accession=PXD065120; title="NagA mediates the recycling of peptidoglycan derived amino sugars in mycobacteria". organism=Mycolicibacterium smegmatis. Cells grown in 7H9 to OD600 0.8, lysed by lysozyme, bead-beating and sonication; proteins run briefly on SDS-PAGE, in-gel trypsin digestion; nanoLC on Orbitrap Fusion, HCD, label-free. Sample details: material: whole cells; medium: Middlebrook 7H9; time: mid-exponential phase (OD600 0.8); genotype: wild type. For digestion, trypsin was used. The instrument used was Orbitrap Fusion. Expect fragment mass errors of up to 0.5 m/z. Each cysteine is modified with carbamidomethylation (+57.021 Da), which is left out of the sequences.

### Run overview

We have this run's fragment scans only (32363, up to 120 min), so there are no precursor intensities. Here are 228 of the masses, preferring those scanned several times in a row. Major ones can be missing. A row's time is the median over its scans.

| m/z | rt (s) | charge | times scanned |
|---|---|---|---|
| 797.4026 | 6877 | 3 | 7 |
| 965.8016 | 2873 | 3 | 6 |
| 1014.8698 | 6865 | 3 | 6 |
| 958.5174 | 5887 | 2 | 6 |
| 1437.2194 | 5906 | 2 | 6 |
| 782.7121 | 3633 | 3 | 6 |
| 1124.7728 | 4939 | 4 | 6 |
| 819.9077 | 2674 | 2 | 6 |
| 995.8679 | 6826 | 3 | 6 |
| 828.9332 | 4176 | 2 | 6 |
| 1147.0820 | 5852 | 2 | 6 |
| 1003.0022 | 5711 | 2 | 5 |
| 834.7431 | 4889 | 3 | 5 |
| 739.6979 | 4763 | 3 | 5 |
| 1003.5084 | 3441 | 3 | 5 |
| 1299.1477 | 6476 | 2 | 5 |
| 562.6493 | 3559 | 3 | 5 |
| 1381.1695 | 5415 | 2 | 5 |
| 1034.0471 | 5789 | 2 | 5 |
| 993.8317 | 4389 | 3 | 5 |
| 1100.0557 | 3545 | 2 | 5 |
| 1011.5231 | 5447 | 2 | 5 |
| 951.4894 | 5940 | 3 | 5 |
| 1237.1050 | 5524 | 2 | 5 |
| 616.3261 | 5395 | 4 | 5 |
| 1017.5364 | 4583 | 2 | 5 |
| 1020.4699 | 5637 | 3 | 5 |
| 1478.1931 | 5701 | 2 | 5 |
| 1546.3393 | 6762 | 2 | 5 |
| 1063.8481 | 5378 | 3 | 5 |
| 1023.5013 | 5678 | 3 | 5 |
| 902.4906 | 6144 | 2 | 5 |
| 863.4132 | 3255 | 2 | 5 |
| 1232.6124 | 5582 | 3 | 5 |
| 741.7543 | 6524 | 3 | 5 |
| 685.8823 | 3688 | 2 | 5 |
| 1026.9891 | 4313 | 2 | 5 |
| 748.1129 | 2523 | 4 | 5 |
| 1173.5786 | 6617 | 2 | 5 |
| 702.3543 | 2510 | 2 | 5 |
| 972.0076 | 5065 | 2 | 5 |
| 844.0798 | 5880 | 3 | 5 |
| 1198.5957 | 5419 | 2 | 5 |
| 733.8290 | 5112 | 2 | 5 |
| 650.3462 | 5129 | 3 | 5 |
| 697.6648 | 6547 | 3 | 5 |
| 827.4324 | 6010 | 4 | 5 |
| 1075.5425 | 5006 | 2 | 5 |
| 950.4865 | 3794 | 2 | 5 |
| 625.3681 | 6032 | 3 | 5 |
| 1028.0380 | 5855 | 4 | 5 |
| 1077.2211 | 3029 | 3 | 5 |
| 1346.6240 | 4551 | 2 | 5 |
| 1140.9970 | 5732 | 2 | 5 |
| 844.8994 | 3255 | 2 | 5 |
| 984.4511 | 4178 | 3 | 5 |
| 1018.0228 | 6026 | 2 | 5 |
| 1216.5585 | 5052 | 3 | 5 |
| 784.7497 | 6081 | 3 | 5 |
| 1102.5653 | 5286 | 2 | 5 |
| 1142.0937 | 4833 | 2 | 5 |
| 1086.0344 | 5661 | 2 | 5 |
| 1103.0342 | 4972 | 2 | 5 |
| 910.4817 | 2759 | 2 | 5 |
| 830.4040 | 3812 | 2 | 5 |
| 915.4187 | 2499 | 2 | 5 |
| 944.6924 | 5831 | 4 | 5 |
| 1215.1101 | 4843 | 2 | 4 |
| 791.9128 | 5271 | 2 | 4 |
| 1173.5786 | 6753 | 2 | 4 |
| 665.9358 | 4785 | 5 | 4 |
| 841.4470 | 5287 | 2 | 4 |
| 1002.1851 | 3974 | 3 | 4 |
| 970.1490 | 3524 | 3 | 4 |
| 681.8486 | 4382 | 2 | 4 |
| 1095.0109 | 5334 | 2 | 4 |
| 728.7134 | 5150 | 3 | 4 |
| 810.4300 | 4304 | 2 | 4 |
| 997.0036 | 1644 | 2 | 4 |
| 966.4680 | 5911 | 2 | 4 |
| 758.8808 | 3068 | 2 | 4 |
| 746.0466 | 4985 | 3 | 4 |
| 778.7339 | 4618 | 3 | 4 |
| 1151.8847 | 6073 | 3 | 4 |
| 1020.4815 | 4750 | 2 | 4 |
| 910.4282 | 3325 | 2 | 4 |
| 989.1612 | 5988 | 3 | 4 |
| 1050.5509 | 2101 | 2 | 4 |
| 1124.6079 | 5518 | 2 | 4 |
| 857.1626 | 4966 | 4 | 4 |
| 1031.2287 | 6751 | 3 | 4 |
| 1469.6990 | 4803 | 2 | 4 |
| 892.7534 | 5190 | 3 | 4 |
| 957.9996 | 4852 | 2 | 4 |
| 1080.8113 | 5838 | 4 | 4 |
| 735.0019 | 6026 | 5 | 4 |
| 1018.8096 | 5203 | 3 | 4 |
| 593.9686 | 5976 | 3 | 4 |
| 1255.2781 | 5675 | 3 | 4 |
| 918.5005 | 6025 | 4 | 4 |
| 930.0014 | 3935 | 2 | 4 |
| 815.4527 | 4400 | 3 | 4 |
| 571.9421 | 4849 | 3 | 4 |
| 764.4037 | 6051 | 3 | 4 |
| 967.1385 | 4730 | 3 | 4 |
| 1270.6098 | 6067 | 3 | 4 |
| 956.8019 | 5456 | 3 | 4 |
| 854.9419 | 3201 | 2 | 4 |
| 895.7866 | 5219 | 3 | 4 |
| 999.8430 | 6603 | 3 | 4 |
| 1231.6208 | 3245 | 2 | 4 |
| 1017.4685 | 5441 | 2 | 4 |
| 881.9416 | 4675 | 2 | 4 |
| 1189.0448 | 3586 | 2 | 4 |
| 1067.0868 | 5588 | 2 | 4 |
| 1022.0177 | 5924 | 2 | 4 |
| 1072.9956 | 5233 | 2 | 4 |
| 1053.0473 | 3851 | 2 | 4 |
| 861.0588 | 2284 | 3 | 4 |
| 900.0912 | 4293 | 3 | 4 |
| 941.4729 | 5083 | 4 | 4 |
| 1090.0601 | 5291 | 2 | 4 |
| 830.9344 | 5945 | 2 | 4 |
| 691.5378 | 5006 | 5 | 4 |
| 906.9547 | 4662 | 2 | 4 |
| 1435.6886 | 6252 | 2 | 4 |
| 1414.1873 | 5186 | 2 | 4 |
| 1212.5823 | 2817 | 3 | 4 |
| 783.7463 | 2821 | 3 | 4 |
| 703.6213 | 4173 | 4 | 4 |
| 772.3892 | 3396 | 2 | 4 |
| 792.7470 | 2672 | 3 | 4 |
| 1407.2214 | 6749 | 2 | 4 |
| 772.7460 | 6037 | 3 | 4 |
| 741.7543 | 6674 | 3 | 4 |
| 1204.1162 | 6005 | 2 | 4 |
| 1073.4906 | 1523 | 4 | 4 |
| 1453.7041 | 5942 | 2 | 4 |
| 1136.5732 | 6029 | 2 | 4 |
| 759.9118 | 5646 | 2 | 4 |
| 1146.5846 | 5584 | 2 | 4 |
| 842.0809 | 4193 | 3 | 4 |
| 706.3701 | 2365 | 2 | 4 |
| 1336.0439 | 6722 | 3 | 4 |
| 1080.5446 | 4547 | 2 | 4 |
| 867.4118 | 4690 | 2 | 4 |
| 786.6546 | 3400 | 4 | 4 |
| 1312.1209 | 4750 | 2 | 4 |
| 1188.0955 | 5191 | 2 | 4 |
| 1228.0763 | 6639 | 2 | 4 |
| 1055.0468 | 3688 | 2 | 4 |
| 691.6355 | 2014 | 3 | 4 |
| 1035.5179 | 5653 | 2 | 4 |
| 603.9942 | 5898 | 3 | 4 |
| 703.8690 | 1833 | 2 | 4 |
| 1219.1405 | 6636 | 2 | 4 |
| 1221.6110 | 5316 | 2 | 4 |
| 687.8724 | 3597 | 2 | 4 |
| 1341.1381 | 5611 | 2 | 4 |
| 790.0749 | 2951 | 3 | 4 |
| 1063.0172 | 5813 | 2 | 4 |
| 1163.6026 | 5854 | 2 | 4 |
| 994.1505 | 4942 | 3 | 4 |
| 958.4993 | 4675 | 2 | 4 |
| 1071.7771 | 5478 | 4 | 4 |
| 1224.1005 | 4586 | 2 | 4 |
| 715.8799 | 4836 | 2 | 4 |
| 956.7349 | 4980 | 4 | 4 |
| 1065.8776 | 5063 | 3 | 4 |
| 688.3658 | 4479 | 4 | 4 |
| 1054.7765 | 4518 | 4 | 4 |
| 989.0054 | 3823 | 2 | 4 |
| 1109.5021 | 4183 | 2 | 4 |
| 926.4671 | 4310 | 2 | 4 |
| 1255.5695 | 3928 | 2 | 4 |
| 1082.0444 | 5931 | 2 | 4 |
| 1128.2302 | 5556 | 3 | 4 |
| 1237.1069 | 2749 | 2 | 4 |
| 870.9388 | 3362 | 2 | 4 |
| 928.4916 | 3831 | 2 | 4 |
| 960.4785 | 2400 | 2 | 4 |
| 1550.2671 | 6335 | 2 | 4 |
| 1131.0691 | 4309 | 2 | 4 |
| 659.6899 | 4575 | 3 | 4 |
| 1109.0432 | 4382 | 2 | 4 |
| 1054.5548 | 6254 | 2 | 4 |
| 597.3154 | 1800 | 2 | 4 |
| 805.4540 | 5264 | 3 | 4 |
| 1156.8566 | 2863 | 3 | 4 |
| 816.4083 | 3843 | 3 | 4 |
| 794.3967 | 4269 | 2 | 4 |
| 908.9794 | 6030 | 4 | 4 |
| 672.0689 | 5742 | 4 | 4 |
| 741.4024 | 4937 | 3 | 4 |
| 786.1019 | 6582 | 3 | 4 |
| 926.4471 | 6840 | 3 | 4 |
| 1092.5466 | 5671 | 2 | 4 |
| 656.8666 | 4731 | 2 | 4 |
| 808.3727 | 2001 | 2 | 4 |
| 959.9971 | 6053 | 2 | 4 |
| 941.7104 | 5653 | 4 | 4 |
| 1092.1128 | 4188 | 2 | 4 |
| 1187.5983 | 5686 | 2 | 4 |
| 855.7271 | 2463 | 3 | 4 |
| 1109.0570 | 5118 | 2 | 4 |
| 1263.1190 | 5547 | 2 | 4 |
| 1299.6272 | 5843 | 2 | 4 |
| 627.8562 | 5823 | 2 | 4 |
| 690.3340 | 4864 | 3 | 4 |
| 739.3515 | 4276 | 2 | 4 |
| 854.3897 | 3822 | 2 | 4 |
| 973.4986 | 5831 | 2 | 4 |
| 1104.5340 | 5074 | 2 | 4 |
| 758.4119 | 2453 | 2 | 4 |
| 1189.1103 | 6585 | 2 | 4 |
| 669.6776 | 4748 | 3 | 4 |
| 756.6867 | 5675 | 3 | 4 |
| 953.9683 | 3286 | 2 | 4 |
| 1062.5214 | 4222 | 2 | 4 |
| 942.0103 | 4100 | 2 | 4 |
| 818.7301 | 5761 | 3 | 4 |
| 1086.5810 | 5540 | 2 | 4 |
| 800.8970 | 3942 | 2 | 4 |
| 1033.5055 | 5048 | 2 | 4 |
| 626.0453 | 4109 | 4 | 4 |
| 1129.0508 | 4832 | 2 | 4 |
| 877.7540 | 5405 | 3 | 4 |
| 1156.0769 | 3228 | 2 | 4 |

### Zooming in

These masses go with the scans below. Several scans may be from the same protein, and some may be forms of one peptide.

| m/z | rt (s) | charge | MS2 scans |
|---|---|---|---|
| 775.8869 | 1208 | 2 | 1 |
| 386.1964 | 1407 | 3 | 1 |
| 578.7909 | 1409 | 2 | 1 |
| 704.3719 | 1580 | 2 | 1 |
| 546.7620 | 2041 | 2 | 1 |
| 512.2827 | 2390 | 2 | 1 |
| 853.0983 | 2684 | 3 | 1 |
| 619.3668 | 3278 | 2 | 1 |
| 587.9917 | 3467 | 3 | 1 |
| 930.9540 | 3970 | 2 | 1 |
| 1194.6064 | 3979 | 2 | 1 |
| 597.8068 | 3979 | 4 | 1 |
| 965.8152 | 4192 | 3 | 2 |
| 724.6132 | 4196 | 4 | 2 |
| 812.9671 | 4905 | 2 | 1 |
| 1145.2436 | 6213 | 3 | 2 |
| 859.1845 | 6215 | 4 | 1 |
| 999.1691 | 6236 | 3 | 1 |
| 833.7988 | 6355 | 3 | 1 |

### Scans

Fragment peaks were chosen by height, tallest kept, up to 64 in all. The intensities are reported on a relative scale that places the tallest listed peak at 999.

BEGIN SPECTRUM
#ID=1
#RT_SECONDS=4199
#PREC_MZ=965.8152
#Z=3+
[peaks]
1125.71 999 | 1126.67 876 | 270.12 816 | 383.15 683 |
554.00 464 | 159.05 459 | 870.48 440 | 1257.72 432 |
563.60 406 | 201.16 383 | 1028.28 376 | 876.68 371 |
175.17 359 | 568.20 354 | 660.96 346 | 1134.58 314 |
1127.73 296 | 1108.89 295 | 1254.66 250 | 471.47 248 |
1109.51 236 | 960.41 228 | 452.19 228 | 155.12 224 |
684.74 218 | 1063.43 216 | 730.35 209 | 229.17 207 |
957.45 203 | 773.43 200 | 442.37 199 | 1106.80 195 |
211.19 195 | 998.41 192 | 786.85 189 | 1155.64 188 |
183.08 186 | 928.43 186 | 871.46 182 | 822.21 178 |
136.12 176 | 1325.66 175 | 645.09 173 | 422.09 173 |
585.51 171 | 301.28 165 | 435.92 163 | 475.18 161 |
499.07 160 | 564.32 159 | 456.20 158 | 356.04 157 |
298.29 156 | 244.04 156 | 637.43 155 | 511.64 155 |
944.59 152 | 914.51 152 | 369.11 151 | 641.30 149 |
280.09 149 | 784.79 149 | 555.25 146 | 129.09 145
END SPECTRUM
Peptide candidates:
1. LPGDPTVYPGHWYSAEPSAPLEEVKR [0.99]
Annotation:
| m/z | ion |
|---|---|
| 175.17 | y(1) |
| 773.43 | y(6) |
| 870.48 | y(7) |
| 435.92 | y(7)^2 |
| 1125.71 | y(10) |
| 563.60 | y(10)^2 |
| 1254.66 | y(11) |
| 1325.66 | y(12) |
| 928.43 | y(25)^3 |
| 211.19 | b(2) |
| 383.15 | b(4) |
| 1134.58 | b(11) |
| 568.20 | b(11)^2 |
| 660.96 | b(12)^2 |
| 1109.51 | b(21)-H2O^2 |
| 452.19 | a(5) |
| 136.12 | Y immonium |
| 159.05 | W immonium |
| 871.46 | y(7) M+1 |
| 1126.67 | y(10) M+1 |

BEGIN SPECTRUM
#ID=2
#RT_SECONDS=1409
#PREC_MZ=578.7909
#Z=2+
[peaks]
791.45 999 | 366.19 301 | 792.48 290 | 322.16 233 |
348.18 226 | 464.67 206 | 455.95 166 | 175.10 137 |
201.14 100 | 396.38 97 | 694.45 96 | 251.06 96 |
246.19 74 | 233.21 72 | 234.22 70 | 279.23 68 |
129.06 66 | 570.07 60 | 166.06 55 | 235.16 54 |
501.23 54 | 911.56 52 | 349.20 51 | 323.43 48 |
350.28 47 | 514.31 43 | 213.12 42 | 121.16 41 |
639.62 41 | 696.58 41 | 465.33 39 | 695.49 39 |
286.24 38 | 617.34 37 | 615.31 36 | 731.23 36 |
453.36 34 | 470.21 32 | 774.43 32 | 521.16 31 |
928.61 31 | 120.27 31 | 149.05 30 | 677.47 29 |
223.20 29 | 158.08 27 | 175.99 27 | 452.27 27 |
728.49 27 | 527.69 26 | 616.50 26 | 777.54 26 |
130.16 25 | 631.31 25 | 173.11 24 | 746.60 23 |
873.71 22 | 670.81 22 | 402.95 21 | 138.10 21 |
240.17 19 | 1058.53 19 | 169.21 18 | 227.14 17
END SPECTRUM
Peptide candidates:
1. DIHPDKEFR [0.99]
Annotation:
| m/z | ion |
|---|---|
| 175.10 | y(1) |
| 322.16 | y(2) |
| 694.45 | y(5) |
| 791.45 | y(6) |
| 396.38 | y(6)^2 |
| 928.61 | y(7) |
| 464.67 | y(7)^2 |
| 366.19 | b(3) |
| 158.08 | y(1)-NH3 |
| 774.43 | y(6)-NH3 |
| 455.95 | y(7)-H2O^2 |
| 348.18 | b(3)-H2O |
| 201.14 | a(2) |
| 695.49 | y(5) M+1 |
| 792.48 | y(6) M+1 |

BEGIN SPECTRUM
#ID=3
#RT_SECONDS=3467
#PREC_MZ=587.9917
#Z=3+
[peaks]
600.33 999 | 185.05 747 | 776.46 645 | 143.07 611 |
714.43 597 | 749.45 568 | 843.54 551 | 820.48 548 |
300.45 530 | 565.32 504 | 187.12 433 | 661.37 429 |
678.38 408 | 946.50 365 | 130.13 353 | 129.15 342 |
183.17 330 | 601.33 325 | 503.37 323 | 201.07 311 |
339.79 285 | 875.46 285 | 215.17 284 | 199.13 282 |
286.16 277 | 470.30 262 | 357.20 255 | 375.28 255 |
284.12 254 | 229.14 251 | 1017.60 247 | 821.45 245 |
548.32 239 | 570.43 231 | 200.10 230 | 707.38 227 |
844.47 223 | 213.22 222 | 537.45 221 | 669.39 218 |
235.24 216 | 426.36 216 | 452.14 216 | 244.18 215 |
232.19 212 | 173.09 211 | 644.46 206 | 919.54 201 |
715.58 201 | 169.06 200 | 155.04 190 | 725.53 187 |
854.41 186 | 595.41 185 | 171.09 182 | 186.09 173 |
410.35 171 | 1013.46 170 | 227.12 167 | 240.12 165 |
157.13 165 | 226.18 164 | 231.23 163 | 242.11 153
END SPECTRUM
Peptide candidates:
1. LHGGSILAAVENPATGVR [0.98]
Annotation:
| m/z | ion |
|---|---|
| 503.37 | y(5) |
| 600.33 | y(6) |
| 714.43 | y(7) |
| 843.54 | y(8) |
| 1013.46 | y(10) |
| 183.17 | b(4)^2 |
| 565.32 | b(6) |
| 678.38 | b(7) |
| 339.79 | b(7)^2 |
| 749.45 | b(8) |
| 375.28 | b(8)^2 |
| 820.48 | b(9) |
| 919.54 | b(10) |
| 157.13 | y(1)-H2O |
| 707.38 | b(15)-H2O^2 |
| 601.33 | y(6) M+1 |
| 715.58 | y(7) M+1 |
| 821.45 | b(9) M+1 |
| 844.47 | y(8) M+1 |

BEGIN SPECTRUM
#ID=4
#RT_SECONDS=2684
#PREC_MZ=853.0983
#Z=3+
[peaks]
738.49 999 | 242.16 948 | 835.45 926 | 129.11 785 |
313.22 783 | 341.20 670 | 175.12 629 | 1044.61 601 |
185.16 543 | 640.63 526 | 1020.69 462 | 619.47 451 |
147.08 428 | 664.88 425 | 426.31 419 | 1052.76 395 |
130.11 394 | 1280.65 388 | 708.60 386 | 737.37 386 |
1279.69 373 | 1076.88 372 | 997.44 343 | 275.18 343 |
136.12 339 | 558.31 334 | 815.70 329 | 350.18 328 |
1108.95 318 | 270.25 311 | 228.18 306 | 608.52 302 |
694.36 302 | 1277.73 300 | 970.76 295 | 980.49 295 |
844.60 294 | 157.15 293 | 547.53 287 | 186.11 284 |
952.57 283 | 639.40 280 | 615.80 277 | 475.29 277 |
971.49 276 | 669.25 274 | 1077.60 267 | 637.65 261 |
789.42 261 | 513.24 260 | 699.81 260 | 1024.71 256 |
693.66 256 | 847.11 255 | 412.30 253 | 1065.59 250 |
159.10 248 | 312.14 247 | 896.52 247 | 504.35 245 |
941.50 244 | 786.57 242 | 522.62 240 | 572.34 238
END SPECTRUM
Peptide candidates:
1. LAGVLVTHHHPDHVGGSMM(+15.99)GFTLK [0.70]
2. LAGVLVTHHHPDHVGGSM(+15.99)MGFTLK [0.30]
Annotation for the first candidate:
| m/z | ion |
|---|---|
| 147.08 | y(1) |
| 1044.61 | y(10) |
| 1280.65 | y(12) |
| 640.63 | y(12)^2 |
| 952.57 | y(17)^2 |
| 669.25 | y(18)^3 |
| 1052.76 | y(19)^2 |
| 1108.95 | y(20)^2 |
| 185.16 | b(2) |
| 242.16 | b(3) |
| 341.20 | b(4) |
| 1065.59 | b(10) |
| 1277.73 | b(12) |
| 639.40 | b(12)^2 |
| 997.44 | b(19)^2 |
| 129.11 | y(1)-H2O |
| 157.15 | a(2) |
| 572.34 | y(11)^2 or b(17)^3 |
| 815.70 | y(15)^2 or y(23)^3 |
| 847.11 | p-H2O^3 |

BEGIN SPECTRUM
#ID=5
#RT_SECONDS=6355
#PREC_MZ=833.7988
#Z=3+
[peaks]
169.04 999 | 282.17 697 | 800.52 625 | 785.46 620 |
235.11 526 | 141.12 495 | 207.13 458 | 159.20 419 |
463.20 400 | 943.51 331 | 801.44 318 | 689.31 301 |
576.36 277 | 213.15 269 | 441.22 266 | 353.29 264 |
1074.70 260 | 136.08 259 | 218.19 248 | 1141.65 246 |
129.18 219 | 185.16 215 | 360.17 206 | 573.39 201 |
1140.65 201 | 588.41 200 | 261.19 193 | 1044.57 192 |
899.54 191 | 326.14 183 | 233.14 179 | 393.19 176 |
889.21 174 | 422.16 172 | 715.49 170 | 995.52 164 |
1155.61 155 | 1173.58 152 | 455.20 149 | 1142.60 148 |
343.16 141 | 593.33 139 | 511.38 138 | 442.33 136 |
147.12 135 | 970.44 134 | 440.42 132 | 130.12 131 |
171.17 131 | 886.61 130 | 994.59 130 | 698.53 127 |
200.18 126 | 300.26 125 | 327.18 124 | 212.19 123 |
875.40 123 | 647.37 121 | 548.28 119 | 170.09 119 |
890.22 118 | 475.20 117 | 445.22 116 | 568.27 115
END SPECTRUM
Peptide candidates:
1. PALASALVTAIDHVGIAVPDLDAAAK [0.98]
Annotation:
| m/z | ion |
|---|---|
| 147.12 | y(1) |
| 218.19 | y(2) |
| 360.17 | y(4) |
| 475.20 | y(5) |
| 588.41 | y(6) |
| 800.52 | y(8) |
| 899.54 | y(9) |
| 970.44 | y(10) |
| 1140.65 | y(12) |
| 689.31 | y(14)^2 |
| 889.21 | y(18)^2 |
| 593.33 | y(18)^3 |
| 995.52 | y(20)^2 |
| 169.04 | b(2) |
| 282.17 | b(3) |
| 353.29 | b(4) |
| 440.42 | b(5) |
| 511.38 | b(6) |
| 1141.65 | b(24)^2 |
| 129.18 | y(1)-H2O |
| 200.18 | y(2)-H2O |
| 141.12 | a(2) |
| 801.44 | y(8) M+1 |

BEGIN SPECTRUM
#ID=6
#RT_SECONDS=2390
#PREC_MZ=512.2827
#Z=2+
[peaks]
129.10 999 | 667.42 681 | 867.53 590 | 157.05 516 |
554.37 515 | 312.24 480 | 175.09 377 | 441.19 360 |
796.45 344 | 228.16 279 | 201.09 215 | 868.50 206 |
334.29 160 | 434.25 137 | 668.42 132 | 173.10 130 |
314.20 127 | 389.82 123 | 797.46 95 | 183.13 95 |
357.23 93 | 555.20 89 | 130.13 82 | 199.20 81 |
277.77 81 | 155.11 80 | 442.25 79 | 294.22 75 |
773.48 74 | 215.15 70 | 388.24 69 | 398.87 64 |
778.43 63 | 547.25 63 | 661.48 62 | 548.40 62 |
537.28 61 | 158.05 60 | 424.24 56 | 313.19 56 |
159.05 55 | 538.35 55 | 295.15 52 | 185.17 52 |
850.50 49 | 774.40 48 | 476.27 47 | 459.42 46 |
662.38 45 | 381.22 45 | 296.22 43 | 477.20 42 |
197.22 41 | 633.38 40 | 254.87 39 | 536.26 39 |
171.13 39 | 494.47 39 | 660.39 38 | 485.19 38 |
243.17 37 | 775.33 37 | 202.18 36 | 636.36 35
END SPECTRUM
Peptide candidates:
1. GVAELLEHR [0.99]
Annotation:
| m/z | ion |
|---|---|
| 175.09 | y(1) |
| 312.24 | y(2) |
| 441.19 | y(3) |
| 554.37 | y(4) |
| 277.77 | y(4)^2 |
| 667.42 | y(5) |
| 334.29 | y(5)^2 |
| 796.45 | y(6) |
| 867.53 | y(7) |
| 434.25 | y(7)^2 |
| 157.05 | b(2) |
| 228.16 | b(3) |
| 357.23 | b(4) |
| 294.22 | y(2)-H2O |
| 424.24 | y(3)-NH3 |
| 536.26 | y(4)-H2O |
| 537.28 | y(4)-NH3 |
| 778.43 | y(6)-H2O |
| 389.82 | y(6)-H2O^2 |
| 850.50 | y(7)-NH3 |
| 129.10 | a(2) |
| 555.20 | y(4) M+1 |
| 668.42 | y(5) M+1 |
| 797.46 | y(6) M+1 |
| 868.50 | y(7) M+1 |

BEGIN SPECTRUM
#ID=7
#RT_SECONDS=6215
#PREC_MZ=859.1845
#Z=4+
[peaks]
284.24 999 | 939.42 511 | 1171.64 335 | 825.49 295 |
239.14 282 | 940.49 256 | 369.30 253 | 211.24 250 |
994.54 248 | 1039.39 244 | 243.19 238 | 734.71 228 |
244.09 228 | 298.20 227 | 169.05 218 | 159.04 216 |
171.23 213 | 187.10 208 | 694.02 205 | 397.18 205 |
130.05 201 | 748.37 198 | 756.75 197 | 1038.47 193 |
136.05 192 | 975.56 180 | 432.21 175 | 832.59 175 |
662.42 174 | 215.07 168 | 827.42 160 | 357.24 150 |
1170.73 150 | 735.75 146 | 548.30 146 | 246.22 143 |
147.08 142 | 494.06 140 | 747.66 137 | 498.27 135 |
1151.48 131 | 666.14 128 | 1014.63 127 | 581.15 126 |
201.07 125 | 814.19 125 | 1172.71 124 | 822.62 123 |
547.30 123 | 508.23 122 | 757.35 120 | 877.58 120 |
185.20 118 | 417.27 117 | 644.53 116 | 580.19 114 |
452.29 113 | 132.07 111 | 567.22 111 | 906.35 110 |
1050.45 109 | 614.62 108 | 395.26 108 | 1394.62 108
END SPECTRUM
Peptide candidates:
1. LGLLPAETVVYTGHGDTTTIGGELVNYDDWVK [0.99]
Annotation:
| m/z | ion |
|---|---|
| 147.08 | y(1) |
| 246.22 | y(2) |
| 432.21 | y(3) |
| 547.30 | y(4) |
| 662.42 | y(5) |
| 825.49 | y(6) |
| 939.42 | y(7) |
| 1038.47 | y(8) |
| 1151.48 | y(9) |
| 1394.62 | y(12) |
| 906.35 | y(16)^2 |
| 171.23 | b(2) |
| 284.24 | b(3) |
| 397.18 | b(4) |
| 130.05 | y(1)-NH3 |
| 975.56 | b(10)-H2O |
| 369.30 | a(4) |
| 136.05 | Y immonium |
| 159.04 | W immonium |
| 940.49 | y(7) M+1 |

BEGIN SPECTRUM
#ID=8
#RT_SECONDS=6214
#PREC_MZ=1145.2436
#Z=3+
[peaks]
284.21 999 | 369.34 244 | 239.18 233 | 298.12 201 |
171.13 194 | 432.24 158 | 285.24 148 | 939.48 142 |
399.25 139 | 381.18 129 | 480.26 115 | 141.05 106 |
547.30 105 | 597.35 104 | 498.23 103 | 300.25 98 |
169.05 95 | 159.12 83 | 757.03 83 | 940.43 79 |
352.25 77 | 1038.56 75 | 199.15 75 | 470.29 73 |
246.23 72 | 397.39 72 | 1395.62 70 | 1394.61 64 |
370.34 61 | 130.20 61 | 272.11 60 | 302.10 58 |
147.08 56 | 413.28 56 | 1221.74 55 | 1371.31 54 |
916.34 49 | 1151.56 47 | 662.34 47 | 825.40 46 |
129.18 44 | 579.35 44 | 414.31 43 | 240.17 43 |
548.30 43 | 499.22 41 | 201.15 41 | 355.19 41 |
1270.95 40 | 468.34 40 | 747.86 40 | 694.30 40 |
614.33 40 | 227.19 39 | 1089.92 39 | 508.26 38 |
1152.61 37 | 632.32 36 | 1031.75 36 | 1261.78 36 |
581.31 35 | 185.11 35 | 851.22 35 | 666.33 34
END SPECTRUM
Same neutral mass as scan 7, in a different charge state and at about the same time. The peaks in common include scan 7's y(3), y(4), y(5), y(6), y(7), y(8), y(9) and y(12).
Peptide candidates:
1. LGLLPAETVVYTGHGDTTTIGGELVNYDDWVK [0.90]
Annotation:
| m/z | ion |
|---|---|
| 147.08 | y(1) |
| 246.23 | y(2) |
| 432.24 | y(3) |
| 547.30 | y(4) |
| 662.34 | y(5) |
| 825.40 | y(6) |
| 413.28 | y(6)^2 |
| 939.48 | y(7) |
| 470.29 | y(7)^2 |
| 1038.56 | y(8) |
| 1151.56 | y(9) |
| 1394.61 | y(12) |
| 171.13 | b(2) |
| 284.21 | b(3) |
| 397.39 | b(4) |
| 694.30 | b(7) |
| 129.18 | y(1)-H2O |
| 369.34 | a(4) |
| 159.12 | W immonium |
| 548.30 | y(4) M+1 |
| 940.43 | y(7) M+1 |
| 1152.61 | y(9) M+1 |
| 1395.62 | y(12) M+1 |

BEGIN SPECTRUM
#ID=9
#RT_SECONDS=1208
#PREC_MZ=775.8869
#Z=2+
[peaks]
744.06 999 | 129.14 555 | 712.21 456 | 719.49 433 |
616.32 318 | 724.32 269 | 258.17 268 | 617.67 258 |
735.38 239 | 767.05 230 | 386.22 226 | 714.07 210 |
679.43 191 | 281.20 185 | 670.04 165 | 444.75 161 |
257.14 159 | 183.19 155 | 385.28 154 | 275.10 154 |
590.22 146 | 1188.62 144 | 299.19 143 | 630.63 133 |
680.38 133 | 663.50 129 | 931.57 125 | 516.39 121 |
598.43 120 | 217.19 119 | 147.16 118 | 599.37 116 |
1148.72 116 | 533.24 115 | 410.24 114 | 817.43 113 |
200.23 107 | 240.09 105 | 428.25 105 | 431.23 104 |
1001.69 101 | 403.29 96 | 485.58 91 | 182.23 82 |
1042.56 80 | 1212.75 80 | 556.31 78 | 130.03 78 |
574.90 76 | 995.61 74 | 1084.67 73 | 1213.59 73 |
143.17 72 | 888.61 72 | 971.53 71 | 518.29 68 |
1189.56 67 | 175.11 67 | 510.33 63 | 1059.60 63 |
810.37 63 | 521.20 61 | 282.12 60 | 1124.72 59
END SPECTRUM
Peptide candidates:
1. KAVEQNAM(+15.99)M(+15.99)LQQK [0.99]
Annotation:
| m/z | ion |
|---|---|
| 147.16 | y(1) |
| 275.10 | y(2) |
| 403.29 | y(3) |
| 516.39 | y(4) |
| 663.50 | y(5) |
| 810.37 | y(6) |
| 995.61 | y(8) |
| 712.21 | y(12)^2 |
| 200.23 | b(2) |
| 299.19 | b(3) |
| 428.25 | b(4) |
| 556.31 | b(5) |
| 888.61 | b(8) |
| 444.75 | b(8)^2 |
| 518.29 | b(9)^2 |
| 574.90 | b(10)^2 |
| 129.14 | y(1)-H2O |
| 257.14 | y(2)-H2O |
| 258.17 | y(2)-NH3 |
| 385.28 | y(3)-H2O |
| 386.22 | y(3)-NH3 |
| 182.23 | b(2)-H2O |
| 183.19 | b(2)-NH3 |
| 281.20 | b(3)-H2O |
| 410.24 | b(4)-H2O |
| 724.32 | b(7)-NH3 |
| 767.05 | p-H2O^2 |

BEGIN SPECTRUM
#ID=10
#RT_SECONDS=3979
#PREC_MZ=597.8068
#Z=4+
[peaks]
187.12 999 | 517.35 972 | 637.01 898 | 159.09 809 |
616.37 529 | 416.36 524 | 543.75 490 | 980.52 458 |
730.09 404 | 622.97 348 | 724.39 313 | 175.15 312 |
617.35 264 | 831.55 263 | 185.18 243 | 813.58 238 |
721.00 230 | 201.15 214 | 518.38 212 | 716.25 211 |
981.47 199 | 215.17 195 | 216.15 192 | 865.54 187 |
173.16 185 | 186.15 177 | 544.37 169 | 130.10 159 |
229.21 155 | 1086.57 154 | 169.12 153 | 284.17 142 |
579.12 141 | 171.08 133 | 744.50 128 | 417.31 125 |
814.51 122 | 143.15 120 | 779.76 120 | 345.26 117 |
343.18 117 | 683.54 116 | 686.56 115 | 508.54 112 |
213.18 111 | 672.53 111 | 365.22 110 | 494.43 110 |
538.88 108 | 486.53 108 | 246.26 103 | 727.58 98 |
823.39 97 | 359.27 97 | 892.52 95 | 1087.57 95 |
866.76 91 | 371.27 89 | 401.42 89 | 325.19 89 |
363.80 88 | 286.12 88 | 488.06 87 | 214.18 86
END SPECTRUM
Peptide candidates:
1. SVPVHVNSHEADWVSQVTGIAR [0.99]
Annotation:
| m/z | ion |
|---|---|
| 175.15 | y(1) |
| 246.26 | y(2) |
| 359.27 | y(3) |
| 416.36 | y(4) |
| 517.35 | y(5) |
| 616.37 | y(6) |
| 744.50 | y(7) |
| 831.55 | y(8) |
| 187.12 | b(2) |
| 284.17 | b(3) |
| 1086.57 | b(10) |
| 543.75 | b(10)^2 |
| 637.01 | b(12)^2 |
| 730.09 | b(13)^2 |
| 823.39 | b(15)^2 |
| 169.12 | b(2)-H2O |
| 365.22 | b(4)-H2O |
| 721.00 | b(13)-H2O^2 |
| 159.09 | W immonium |
| 417.31 | y(4) M+1 |
| 518.38 | y(5) M+1 |
| 617.35 | y(6) M+1 |
| 1087.57 | b(10) M+1 |

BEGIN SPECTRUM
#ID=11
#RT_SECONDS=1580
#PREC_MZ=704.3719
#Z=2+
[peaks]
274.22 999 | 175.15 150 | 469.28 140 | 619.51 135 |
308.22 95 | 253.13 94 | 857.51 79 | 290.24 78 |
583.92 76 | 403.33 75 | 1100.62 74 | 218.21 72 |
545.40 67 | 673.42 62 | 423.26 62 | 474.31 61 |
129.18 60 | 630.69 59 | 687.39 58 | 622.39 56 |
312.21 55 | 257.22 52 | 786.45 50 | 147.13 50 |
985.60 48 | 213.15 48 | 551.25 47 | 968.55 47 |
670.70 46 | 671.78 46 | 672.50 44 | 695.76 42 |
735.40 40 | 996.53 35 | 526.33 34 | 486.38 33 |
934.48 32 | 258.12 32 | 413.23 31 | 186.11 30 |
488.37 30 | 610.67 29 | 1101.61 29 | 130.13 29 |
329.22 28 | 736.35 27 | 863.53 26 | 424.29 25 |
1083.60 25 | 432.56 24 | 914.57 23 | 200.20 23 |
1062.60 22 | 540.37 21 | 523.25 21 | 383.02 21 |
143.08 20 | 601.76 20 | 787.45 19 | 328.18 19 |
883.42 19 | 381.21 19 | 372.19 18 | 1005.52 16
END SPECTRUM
Peptide candidates:
1. GLHDQALQAAGQAK [0.99]
Annotation:
| m/z | ion |
|---|---|
| 147.13 | y(1) |
| 218.21 | y(2) |
| 403.33 | y(4) |
| 474.31 | y(5) |
| 545.40 | y(6) |
| 673.42 | y(7) |
| 786.45 | y(8) |
| 857.51 | y(9) |
| 985.60 | y(10) |
| 1100.62 | y(11) |
| 619.51 | y(12)^2 |
| 308.22 | b(3) |
| 423.26 | b(4) |
| 551.25 | b(5) |
| 622.39 | b(6) |
| 735.40 | b(7) |
| 863.53 | b(8) |
| 934.48 | b(9) |
| 1005.52 | b(10) |
| 1062.60 | b(11) |
| 129.18 | y(1)-H2O |
| 200.20 | y(2)-H2O |
| 328.18 | y(3)-H2O |
| 329.22 | y(3)-NH3 |
| 968.55 | y(10)-NH3 |
| 1083.60 | y(11)-NH3 |
| 290.24 | b(3)-H2O |
| 143.08 | a(2) |
| 787.45 | y(8) M+1 |
| 1101.61 | y(11) M+1 |

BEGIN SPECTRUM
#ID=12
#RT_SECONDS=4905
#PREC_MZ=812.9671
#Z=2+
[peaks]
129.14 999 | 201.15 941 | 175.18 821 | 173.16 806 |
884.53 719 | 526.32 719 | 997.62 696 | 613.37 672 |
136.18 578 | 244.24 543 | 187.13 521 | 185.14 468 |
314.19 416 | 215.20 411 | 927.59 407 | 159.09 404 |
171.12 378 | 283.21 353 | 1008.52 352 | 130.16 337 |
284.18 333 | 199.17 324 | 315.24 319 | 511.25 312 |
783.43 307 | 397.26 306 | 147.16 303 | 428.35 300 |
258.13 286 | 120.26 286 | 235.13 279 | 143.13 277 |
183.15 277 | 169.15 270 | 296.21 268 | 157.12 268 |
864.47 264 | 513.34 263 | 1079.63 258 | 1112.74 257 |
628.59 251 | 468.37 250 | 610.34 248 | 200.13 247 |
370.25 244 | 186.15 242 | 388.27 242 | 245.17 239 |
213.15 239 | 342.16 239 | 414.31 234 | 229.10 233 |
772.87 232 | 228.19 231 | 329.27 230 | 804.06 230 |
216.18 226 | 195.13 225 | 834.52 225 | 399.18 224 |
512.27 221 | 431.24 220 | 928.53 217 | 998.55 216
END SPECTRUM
Peptide candidates:
1. TVLTNVLTAVSPGQPK [0.99]
Annotation:
| m/z | ion |
|---|---|
| 147.16 | y(1) |
| 244.24 | y(2) |
| 526.32 | y(5) |
| 613.37 | y(6) |
| 783.43 | y(8) |
| 884.53 | y(9) |
| 997.62 | y(10) |
| 201.15 | b(2) |
| 314.19 | b(3) |
| 129.14 | y(1)-H2O |
| 1079.63 | y(11)-NH3 |
| 183.15 | b(2)-H2O |
| 296.21 | b(3)-H2O |
| 397.26 | b(4)-H2O |
| 511.25 | b(5)-H2O |
| 610.34 | b(6)-H2O |
| 173.16 | a(2) |
| 804.06 | p-H2O^2 |
| 998.55 | y(10) M+1 |

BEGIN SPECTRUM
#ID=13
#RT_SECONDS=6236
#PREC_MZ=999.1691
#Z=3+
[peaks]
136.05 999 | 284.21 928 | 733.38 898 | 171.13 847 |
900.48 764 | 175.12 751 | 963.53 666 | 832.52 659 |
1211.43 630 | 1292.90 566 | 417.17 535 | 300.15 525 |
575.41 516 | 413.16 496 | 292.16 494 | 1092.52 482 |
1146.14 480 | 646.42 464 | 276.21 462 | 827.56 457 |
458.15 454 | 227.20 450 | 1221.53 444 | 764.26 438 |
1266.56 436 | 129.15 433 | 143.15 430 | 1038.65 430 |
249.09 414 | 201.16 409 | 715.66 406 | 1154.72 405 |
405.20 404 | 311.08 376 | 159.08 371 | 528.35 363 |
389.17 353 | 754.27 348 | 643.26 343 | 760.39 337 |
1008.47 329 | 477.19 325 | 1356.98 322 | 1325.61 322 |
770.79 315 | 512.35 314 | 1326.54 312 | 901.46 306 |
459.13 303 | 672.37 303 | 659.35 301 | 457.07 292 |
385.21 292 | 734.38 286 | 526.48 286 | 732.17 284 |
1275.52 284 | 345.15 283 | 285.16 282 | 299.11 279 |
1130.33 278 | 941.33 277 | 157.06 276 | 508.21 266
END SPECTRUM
Peptide candidates:
1. AVLYQLQESVDTDKLAEEMVSAATIDR [0.99]
Annotation:
| m/z | ion |
|---|---|
| 175.12 | y(1) |
| 646.42 | y(6) |
| 733.38 | y(7) |
| 832.52 | y(8) |
| 963.53 | y(9) |
| 1092.52 | y(10) |
| 1221.53 | y(11) |
| 1154.72 | y(21)^2 |
| 1356.98 | y(24)^2 |
| 171.13 | b(2) |
| 284.21 | b(3) |
| 732.17 | b(13)^2 |
| 157.06 | y(1)-H2O |
| 385.21 | y(3)-H2O |
| 143.15 | a(2) |
| 575.41 | y(5) or b(5) |
| 1211.43 | y(22)^2 or b(22)^2 |
| 1275.52 | y(23)^2 or y(12)-NH3 |
| 136.05 | Y immonium |
| 734.38 | y(7) M+1 |

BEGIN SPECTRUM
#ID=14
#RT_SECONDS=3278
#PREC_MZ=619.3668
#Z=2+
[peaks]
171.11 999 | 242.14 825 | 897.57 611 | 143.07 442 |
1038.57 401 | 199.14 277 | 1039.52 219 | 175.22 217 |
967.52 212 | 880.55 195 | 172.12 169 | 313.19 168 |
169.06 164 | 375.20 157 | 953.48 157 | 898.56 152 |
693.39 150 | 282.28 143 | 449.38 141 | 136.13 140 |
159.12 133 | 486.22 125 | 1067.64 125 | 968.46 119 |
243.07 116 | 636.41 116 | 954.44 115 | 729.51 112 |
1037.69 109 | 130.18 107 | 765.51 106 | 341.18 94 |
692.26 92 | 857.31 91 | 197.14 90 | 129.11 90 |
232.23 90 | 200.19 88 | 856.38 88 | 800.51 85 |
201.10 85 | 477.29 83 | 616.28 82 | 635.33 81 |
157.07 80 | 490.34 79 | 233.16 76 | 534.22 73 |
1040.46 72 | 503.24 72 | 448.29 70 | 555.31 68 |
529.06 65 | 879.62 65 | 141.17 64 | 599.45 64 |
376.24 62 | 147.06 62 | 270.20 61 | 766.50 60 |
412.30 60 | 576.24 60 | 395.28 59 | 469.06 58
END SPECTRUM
Peptide candidates:
1. AVAVPAILQNNK [0.99]
Annotation:
| m/z | ion |
|---|---|
| 147.06 | y(1) |
| 375.20 | y(3) |
| 503.24 | y(4) |
| 616.28 | y(5) |
| 729.51 | y(6) |
| 800.51 | y(7) |
| 897.57 | y(8) |
| 449.38 | y(8)^2 |
| 1067.64 | y(10) |
| 534.22 | y(10)^2 |
| 171.11 | b(2) |
| 242.14 | b(3) |
| 341.18 | b(4) |
| 129.11 | y(1)-H2O |
| 130.18 | y(1)-NH3 |
| 486.22 | y(4)-NH3 |
| 599.45 | y(5)-NH3 |
| 143.07 | a(2) |
| 313.19 | a(4) |
| 898.56 | y(8) M+1 |

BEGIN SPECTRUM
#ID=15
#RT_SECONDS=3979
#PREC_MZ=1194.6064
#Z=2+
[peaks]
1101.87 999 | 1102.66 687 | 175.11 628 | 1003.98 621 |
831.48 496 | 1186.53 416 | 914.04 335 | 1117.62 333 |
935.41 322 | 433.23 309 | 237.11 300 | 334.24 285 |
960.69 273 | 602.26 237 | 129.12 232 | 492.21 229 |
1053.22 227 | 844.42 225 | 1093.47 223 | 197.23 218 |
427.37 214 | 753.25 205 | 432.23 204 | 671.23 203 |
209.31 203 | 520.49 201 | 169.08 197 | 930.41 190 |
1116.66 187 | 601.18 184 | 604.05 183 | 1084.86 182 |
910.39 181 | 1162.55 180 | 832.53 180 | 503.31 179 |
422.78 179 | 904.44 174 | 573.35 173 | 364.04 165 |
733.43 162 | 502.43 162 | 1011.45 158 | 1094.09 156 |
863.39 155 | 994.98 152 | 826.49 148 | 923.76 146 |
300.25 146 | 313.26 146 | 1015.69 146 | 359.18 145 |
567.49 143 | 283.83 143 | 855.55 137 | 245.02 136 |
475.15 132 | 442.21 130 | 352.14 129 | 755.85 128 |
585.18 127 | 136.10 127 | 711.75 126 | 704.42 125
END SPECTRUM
Same neutral mass as scan 10, in a different charge state and at about the same time. The peaks in common include scan 10's y(1), y(3) and y(8).
Peptide candidates:
1. SVPVHVNSHEADWVSQVTGIAR [0.90]
Annotation:
| m/z | ion |
|---|---|
| 175.11 | y(1) |
| 359.18 | y(3) |
| 831.48 | y(8) |
| 930.41 | y(9) |
| 1116.66 | y(10) |
| 935.41 | y(17)^2 |
| 1003.98 | y(18)^2 |
| 1053.22 | y(19)^2 |
| 1101.87 | y(20)^2 |
| 520.49 | b(5) |
| 733.43 | b(7) |
| 169.08 | b(2)-H2O |
| 492.21 | a(5) |
| 1186.53 | p-NH3^2 |
| 832.53 | y(8) M+1 |

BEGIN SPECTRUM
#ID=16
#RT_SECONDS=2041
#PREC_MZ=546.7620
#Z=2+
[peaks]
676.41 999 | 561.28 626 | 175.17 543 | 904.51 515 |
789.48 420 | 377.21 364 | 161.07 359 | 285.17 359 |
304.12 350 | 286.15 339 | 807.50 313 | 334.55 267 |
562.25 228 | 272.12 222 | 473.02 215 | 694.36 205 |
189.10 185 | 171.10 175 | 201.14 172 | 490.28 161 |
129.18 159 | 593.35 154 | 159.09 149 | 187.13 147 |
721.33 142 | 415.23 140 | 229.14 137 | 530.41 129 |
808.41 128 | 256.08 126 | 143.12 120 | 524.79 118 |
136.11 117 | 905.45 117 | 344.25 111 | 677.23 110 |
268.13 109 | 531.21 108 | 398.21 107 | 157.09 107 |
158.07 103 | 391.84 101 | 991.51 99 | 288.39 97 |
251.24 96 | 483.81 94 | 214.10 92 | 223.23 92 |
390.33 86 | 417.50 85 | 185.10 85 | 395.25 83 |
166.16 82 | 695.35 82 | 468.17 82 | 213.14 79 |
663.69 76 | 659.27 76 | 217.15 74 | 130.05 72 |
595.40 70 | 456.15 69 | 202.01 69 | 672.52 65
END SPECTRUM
Peptide candidates:
1. TSDIDALSDR [0.99]
Annotation:
| m/z | ion |
|---|---|
| 175.17 | y(1) |
| 377.21 | y(3) |
| 490.28 | y(4) |
| 561.28 | y(5) |
| 676.41 | y(6) |
| 789.48 | y(7) |
| 395.25 | y(7)^2 |
| 904.51 | y(8) |
| 991.51 | y(9) |
| 189.10 | b(2) |
| 304.12 | b(3) |
| 157.09 | y(1)-H2O |
| 659.27 | y(6)-NH3 |
| 171.10 | b(2)-H2O |
| 161.07 | a(2) |
| 272.12 | y(2)-H2O or y(5)-H2O^2 |
| 562.25 | y(5) M+1 |
| 677.23 | y(6) M+1 |
| 905.45 | y(8) M+1 |

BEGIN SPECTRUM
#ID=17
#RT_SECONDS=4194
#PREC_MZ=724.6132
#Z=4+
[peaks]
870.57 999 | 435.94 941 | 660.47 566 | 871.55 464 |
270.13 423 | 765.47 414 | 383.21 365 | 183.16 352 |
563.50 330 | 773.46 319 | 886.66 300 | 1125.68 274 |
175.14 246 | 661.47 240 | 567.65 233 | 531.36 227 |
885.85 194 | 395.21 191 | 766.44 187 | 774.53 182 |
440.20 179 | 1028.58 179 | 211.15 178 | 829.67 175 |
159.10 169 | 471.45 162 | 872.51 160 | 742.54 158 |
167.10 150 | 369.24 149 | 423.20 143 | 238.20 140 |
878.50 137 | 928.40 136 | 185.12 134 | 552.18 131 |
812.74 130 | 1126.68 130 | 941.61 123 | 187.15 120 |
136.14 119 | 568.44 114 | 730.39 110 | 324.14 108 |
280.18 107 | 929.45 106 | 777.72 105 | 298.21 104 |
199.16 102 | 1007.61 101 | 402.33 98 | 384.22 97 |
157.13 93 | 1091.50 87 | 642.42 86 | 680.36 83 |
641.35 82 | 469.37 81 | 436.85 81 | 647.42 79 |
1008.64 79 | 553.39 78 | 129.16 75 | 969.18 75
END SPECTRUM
Same neutral mass as scan 1, at another charge and at about the same time. The peaks in common include that scan's b(4), y(1), y(6), y(7), y(7)^2, y(10), y(10)^2 and y(25)^3.
Peptide candidates:
1. LPGDPTVYPGHWYSAEPSAPLEEVKR [0.99]
Annotation:
| m/z | ion |
|---|---|
| 175.14 | y(1) |
| 402.33 | y(3) |
| 531.36 | y(4) |
| 660.47 | y(5) |
| 773.46 | y(6) |
| 870.57 | y(7) |
| 435.94 | y(7)^2 |
| 941.61 | y(8) |
| 471.45 | y(8)^2 |
| 1028.58 | y(9) |
| 1125.68 | y(10) |
| 563.50 | y(10)^2 |
| 928.40 | y(25)^3 |
| 211.15 | b(2) |
| 383.21 | b(4) |
| 680.36 | b(7) |
| 742.54 | b(13)^2 |
| 885.85 | b(16)^2 |
| 157.13 | y(1)-H2O |
| 642.42 | y(5)-H2O |
| 969.18 | b(18)-H2O^2 |
| 183.16 | a(2) |
| 136.14 | Y immonium |
| 159.10 | W immonium |
| 384.22 | b(4) M+1 |
| 661.47 | y(5) M+1 |
| 774.53 | y(6) M+1 |
| 871.55 | y(7) M+1 |
| 1126.68 | y(10) M+1 |

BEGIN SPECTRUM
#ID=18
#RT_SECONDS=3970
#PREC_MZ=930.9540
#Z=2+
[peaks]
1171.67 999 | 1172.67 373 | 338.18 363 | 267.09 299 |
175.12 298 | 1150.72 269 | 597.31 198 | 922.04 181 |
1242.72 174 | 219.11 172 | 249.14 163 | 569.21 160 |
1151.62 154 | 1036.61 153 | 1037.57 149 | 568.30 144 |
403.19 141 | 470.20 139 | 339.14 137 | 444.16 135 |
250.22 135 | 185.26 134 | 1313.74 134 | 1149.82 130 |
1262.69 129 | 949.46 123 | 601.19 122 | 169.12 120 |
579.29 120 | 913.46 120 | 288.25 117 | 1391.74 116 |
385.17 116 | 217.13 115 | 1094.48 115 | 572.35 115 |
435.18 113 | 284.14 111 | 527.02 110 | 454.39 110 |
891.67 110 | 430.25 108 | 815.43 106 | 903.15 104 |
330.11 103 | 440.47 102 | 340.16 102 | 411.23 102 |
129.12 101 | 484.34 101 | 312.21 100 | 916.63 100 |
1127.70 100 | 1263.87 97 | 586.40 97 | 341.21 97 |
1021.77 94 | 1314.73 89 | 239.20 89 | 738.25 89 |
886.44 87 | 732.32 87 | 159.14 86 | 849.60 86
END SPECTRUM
Peptide candidates:
1. SMSELAAPGTTPSLDEVR [0.99]
Annotation:
| m/z | ion |
|---|---|
| 175.12 | y(1) |
| 403.19 | y(3) |
| 815.43 | y(7) |
| 916.63 | y(8) |
| 1171.67 | y(11) |
| 586.40 | y(11)^2 |
| 1242.72 | y(12) |
| 1313.74 | y(13) |
| 219.11 | b(2) |
| 435.18 | b(4) |
| 922.04 | p-H2O^2 |
| 1172.67 | y(11) M+1 |
| 1314.73 | y(13) M+1 |

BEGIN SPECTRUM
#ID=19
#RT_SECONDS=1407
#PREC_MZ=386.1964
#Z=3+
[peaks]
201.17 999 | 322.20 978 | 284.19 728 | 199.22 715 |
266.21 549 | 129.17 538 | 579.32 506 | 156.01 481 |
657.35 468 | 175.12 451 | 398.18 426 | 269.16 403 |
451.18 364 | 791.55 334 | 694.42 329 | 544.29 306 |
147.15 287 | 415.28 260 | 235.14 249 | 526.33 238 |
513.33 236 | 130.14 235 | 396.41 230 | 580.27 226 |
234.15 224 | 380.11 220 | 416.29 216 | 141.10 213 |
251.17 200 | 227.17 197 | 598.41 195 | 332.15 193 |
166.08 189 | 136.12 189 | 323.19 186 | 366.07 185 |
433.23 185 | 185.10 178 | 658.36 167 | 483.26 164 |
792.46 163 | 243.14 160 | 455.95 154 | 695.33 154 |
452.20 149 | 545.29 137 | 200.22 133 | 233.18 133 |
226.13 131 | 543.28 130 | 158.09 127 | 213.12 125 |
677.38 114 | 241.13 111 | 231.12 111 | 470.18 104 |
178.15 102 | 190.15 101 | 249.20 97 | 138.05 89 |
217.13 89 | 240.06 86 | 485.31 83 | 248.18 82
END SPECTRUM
Same neutral mass as scan 2, in a different charge state and at about the same time. The peaks in common include scan 2's y(1), y(2), y(5), y(6) and y(6)^2.
Peptide candidates:
1. DIHPDKEFR [0.99]
Annotation:
| m/z | ion |
|---|---|
| 175.12 | y(1) |
| 322.20 | y(2) |
| 451.18 | y(3) |
| 579.32 | y(4) |
| 694.42 | y(5) |
| 791.55 | y(6) |
| 396.41 | y(6)^2 |
| 158.09 | y(1)-NH3 |
| 433.23 | y(3)-H2O |
| 201.17 | a(2) |
| 452.20 | y(3) M+1 |
| 580.27 | y(4) M+1 |
| 695.33 | y(5) M+1 |
| 792.46 | y(6) M+1 |

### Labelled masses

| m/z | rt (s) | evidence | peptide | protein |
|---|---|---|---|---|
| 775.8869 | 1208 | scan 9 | KAVEQNAM(+15.99)M(+15.99)LQQK | 35 kDa protein (A0QVU2) |
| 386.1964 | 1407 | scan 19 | DIHPDKEFR | Metallo-beta-lactamase family protein (A0R0C8) |
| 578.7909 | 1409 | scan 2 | DIHPDKEFR | Metallo-beta-lactamase family protein (A0R0C8) |
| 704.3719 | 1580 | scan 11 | GLHDQALQAAGQAK | 35 kDa protein (A0QVU2) |
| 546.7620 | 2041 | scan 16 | TSDIDALSDR | Methylmalonyl CoA epimerase (I7G6C1) |
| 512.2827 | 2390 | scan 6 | GVAELLEHR | Glyoxalase II, GloB (I7FXY9) |
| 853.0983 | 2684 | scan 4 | LAGVLVTHHHPDHVGGSMM(+15.99)GFTLK (site uncertain) | Glyoxalase II, GloB (I7FXY9) |
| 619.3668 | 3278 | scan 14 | AVAVPAILQNNK | Uncharacterized protein (A0R0R1) |
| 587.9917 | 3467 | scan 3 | LHGGSILAAVENPATGVR | saeC |
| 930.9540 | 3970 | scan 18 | SMSELAAPGTTPSLDEVR | 35 kDa protein (A0QVU2) |
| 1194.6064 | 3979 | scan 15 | SVPVHVNSHEADWVSQVTGIAR | Glyoxalase II, GloB (I7FXY9) |
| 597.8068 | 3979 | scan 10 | SVPVHVNSHEADWVSQVTGIAR | Glyoxalase II, GloB (I7FXY9) |
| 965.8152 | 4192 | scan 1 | LPGDPTVYPGHWYSAEPSAPLEEVKR | Glyoxalase II, GloB (I7FXY9) |
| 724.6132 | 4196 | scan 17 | LPGDPTVYPGHWYSAEPSAPLEEVKR | Glyoxalase II, GloB (I7FXY9) |
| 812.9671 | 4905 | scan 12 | TVLTNVLTAVSPGQPK | saeC |
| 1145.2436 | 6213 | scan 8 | LGLLPAETVVYTGHGDTTTIGGELVNYDDWVK | Metallo-beta-lactamase family protein (A0R0C8) |
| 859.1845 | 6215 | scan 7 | LGLLPAETVVYTGHGDTTTIGGELVNYDDWVK | Metallo-beta-lactamase family protein (A0R0C8) |
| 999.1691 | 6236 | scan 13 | AVLYQLQESVDTDKLAEEMVSAATIDR | Uncharacterized protein (A0R0R1) |
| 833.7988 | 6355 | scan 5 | PALASALVTAIDHVGIAVPDLDAAAK | Methylmalonyl CoA epimerase (I7G6C1) |

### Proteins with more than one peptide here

- Scans 1, 4, 6, 10, 15 and 17: 4 peptides of Glyoxalase II, GloB (MSMEI_1296, I7FXY9). These scans cover residues 73-127 and 201-226 of its 245 residues.
- Scans 2, 7, 8 and 19: 2 peptides of Metallo-beta-lactamase family protein (MSMEG_4342, A0R0C8). These scans cover residues 98-106 and 176-207 of its 210 residues.
- Scans 3 and 12: 2 peptides of Putative ESX-1 scaffolding and assembly protein SaeC (saeC, A0QNH6). These scans cover residues 247-262 and 324-341 of its 385 residues.
- Scans 5 and 16: 2 peptides of Methylmalonyl CoA epimerase (MSMEI_4794, I7G6C1). These scans cover residues 10-35 and 103-112 of its 157 residues.
- Scans 9, 11 and 18: 3 peptides of 35 kDa protein (MSMEG_2695, A0QVU2). These scans cover residues 121-147 and 173-190 of its 279 residues.
- Scans 13 and 14: 2 peptides of Uncharacterized protein (MSMEG_4476, A0R0R1). These scans cover residues 14-52 of its 106 residues.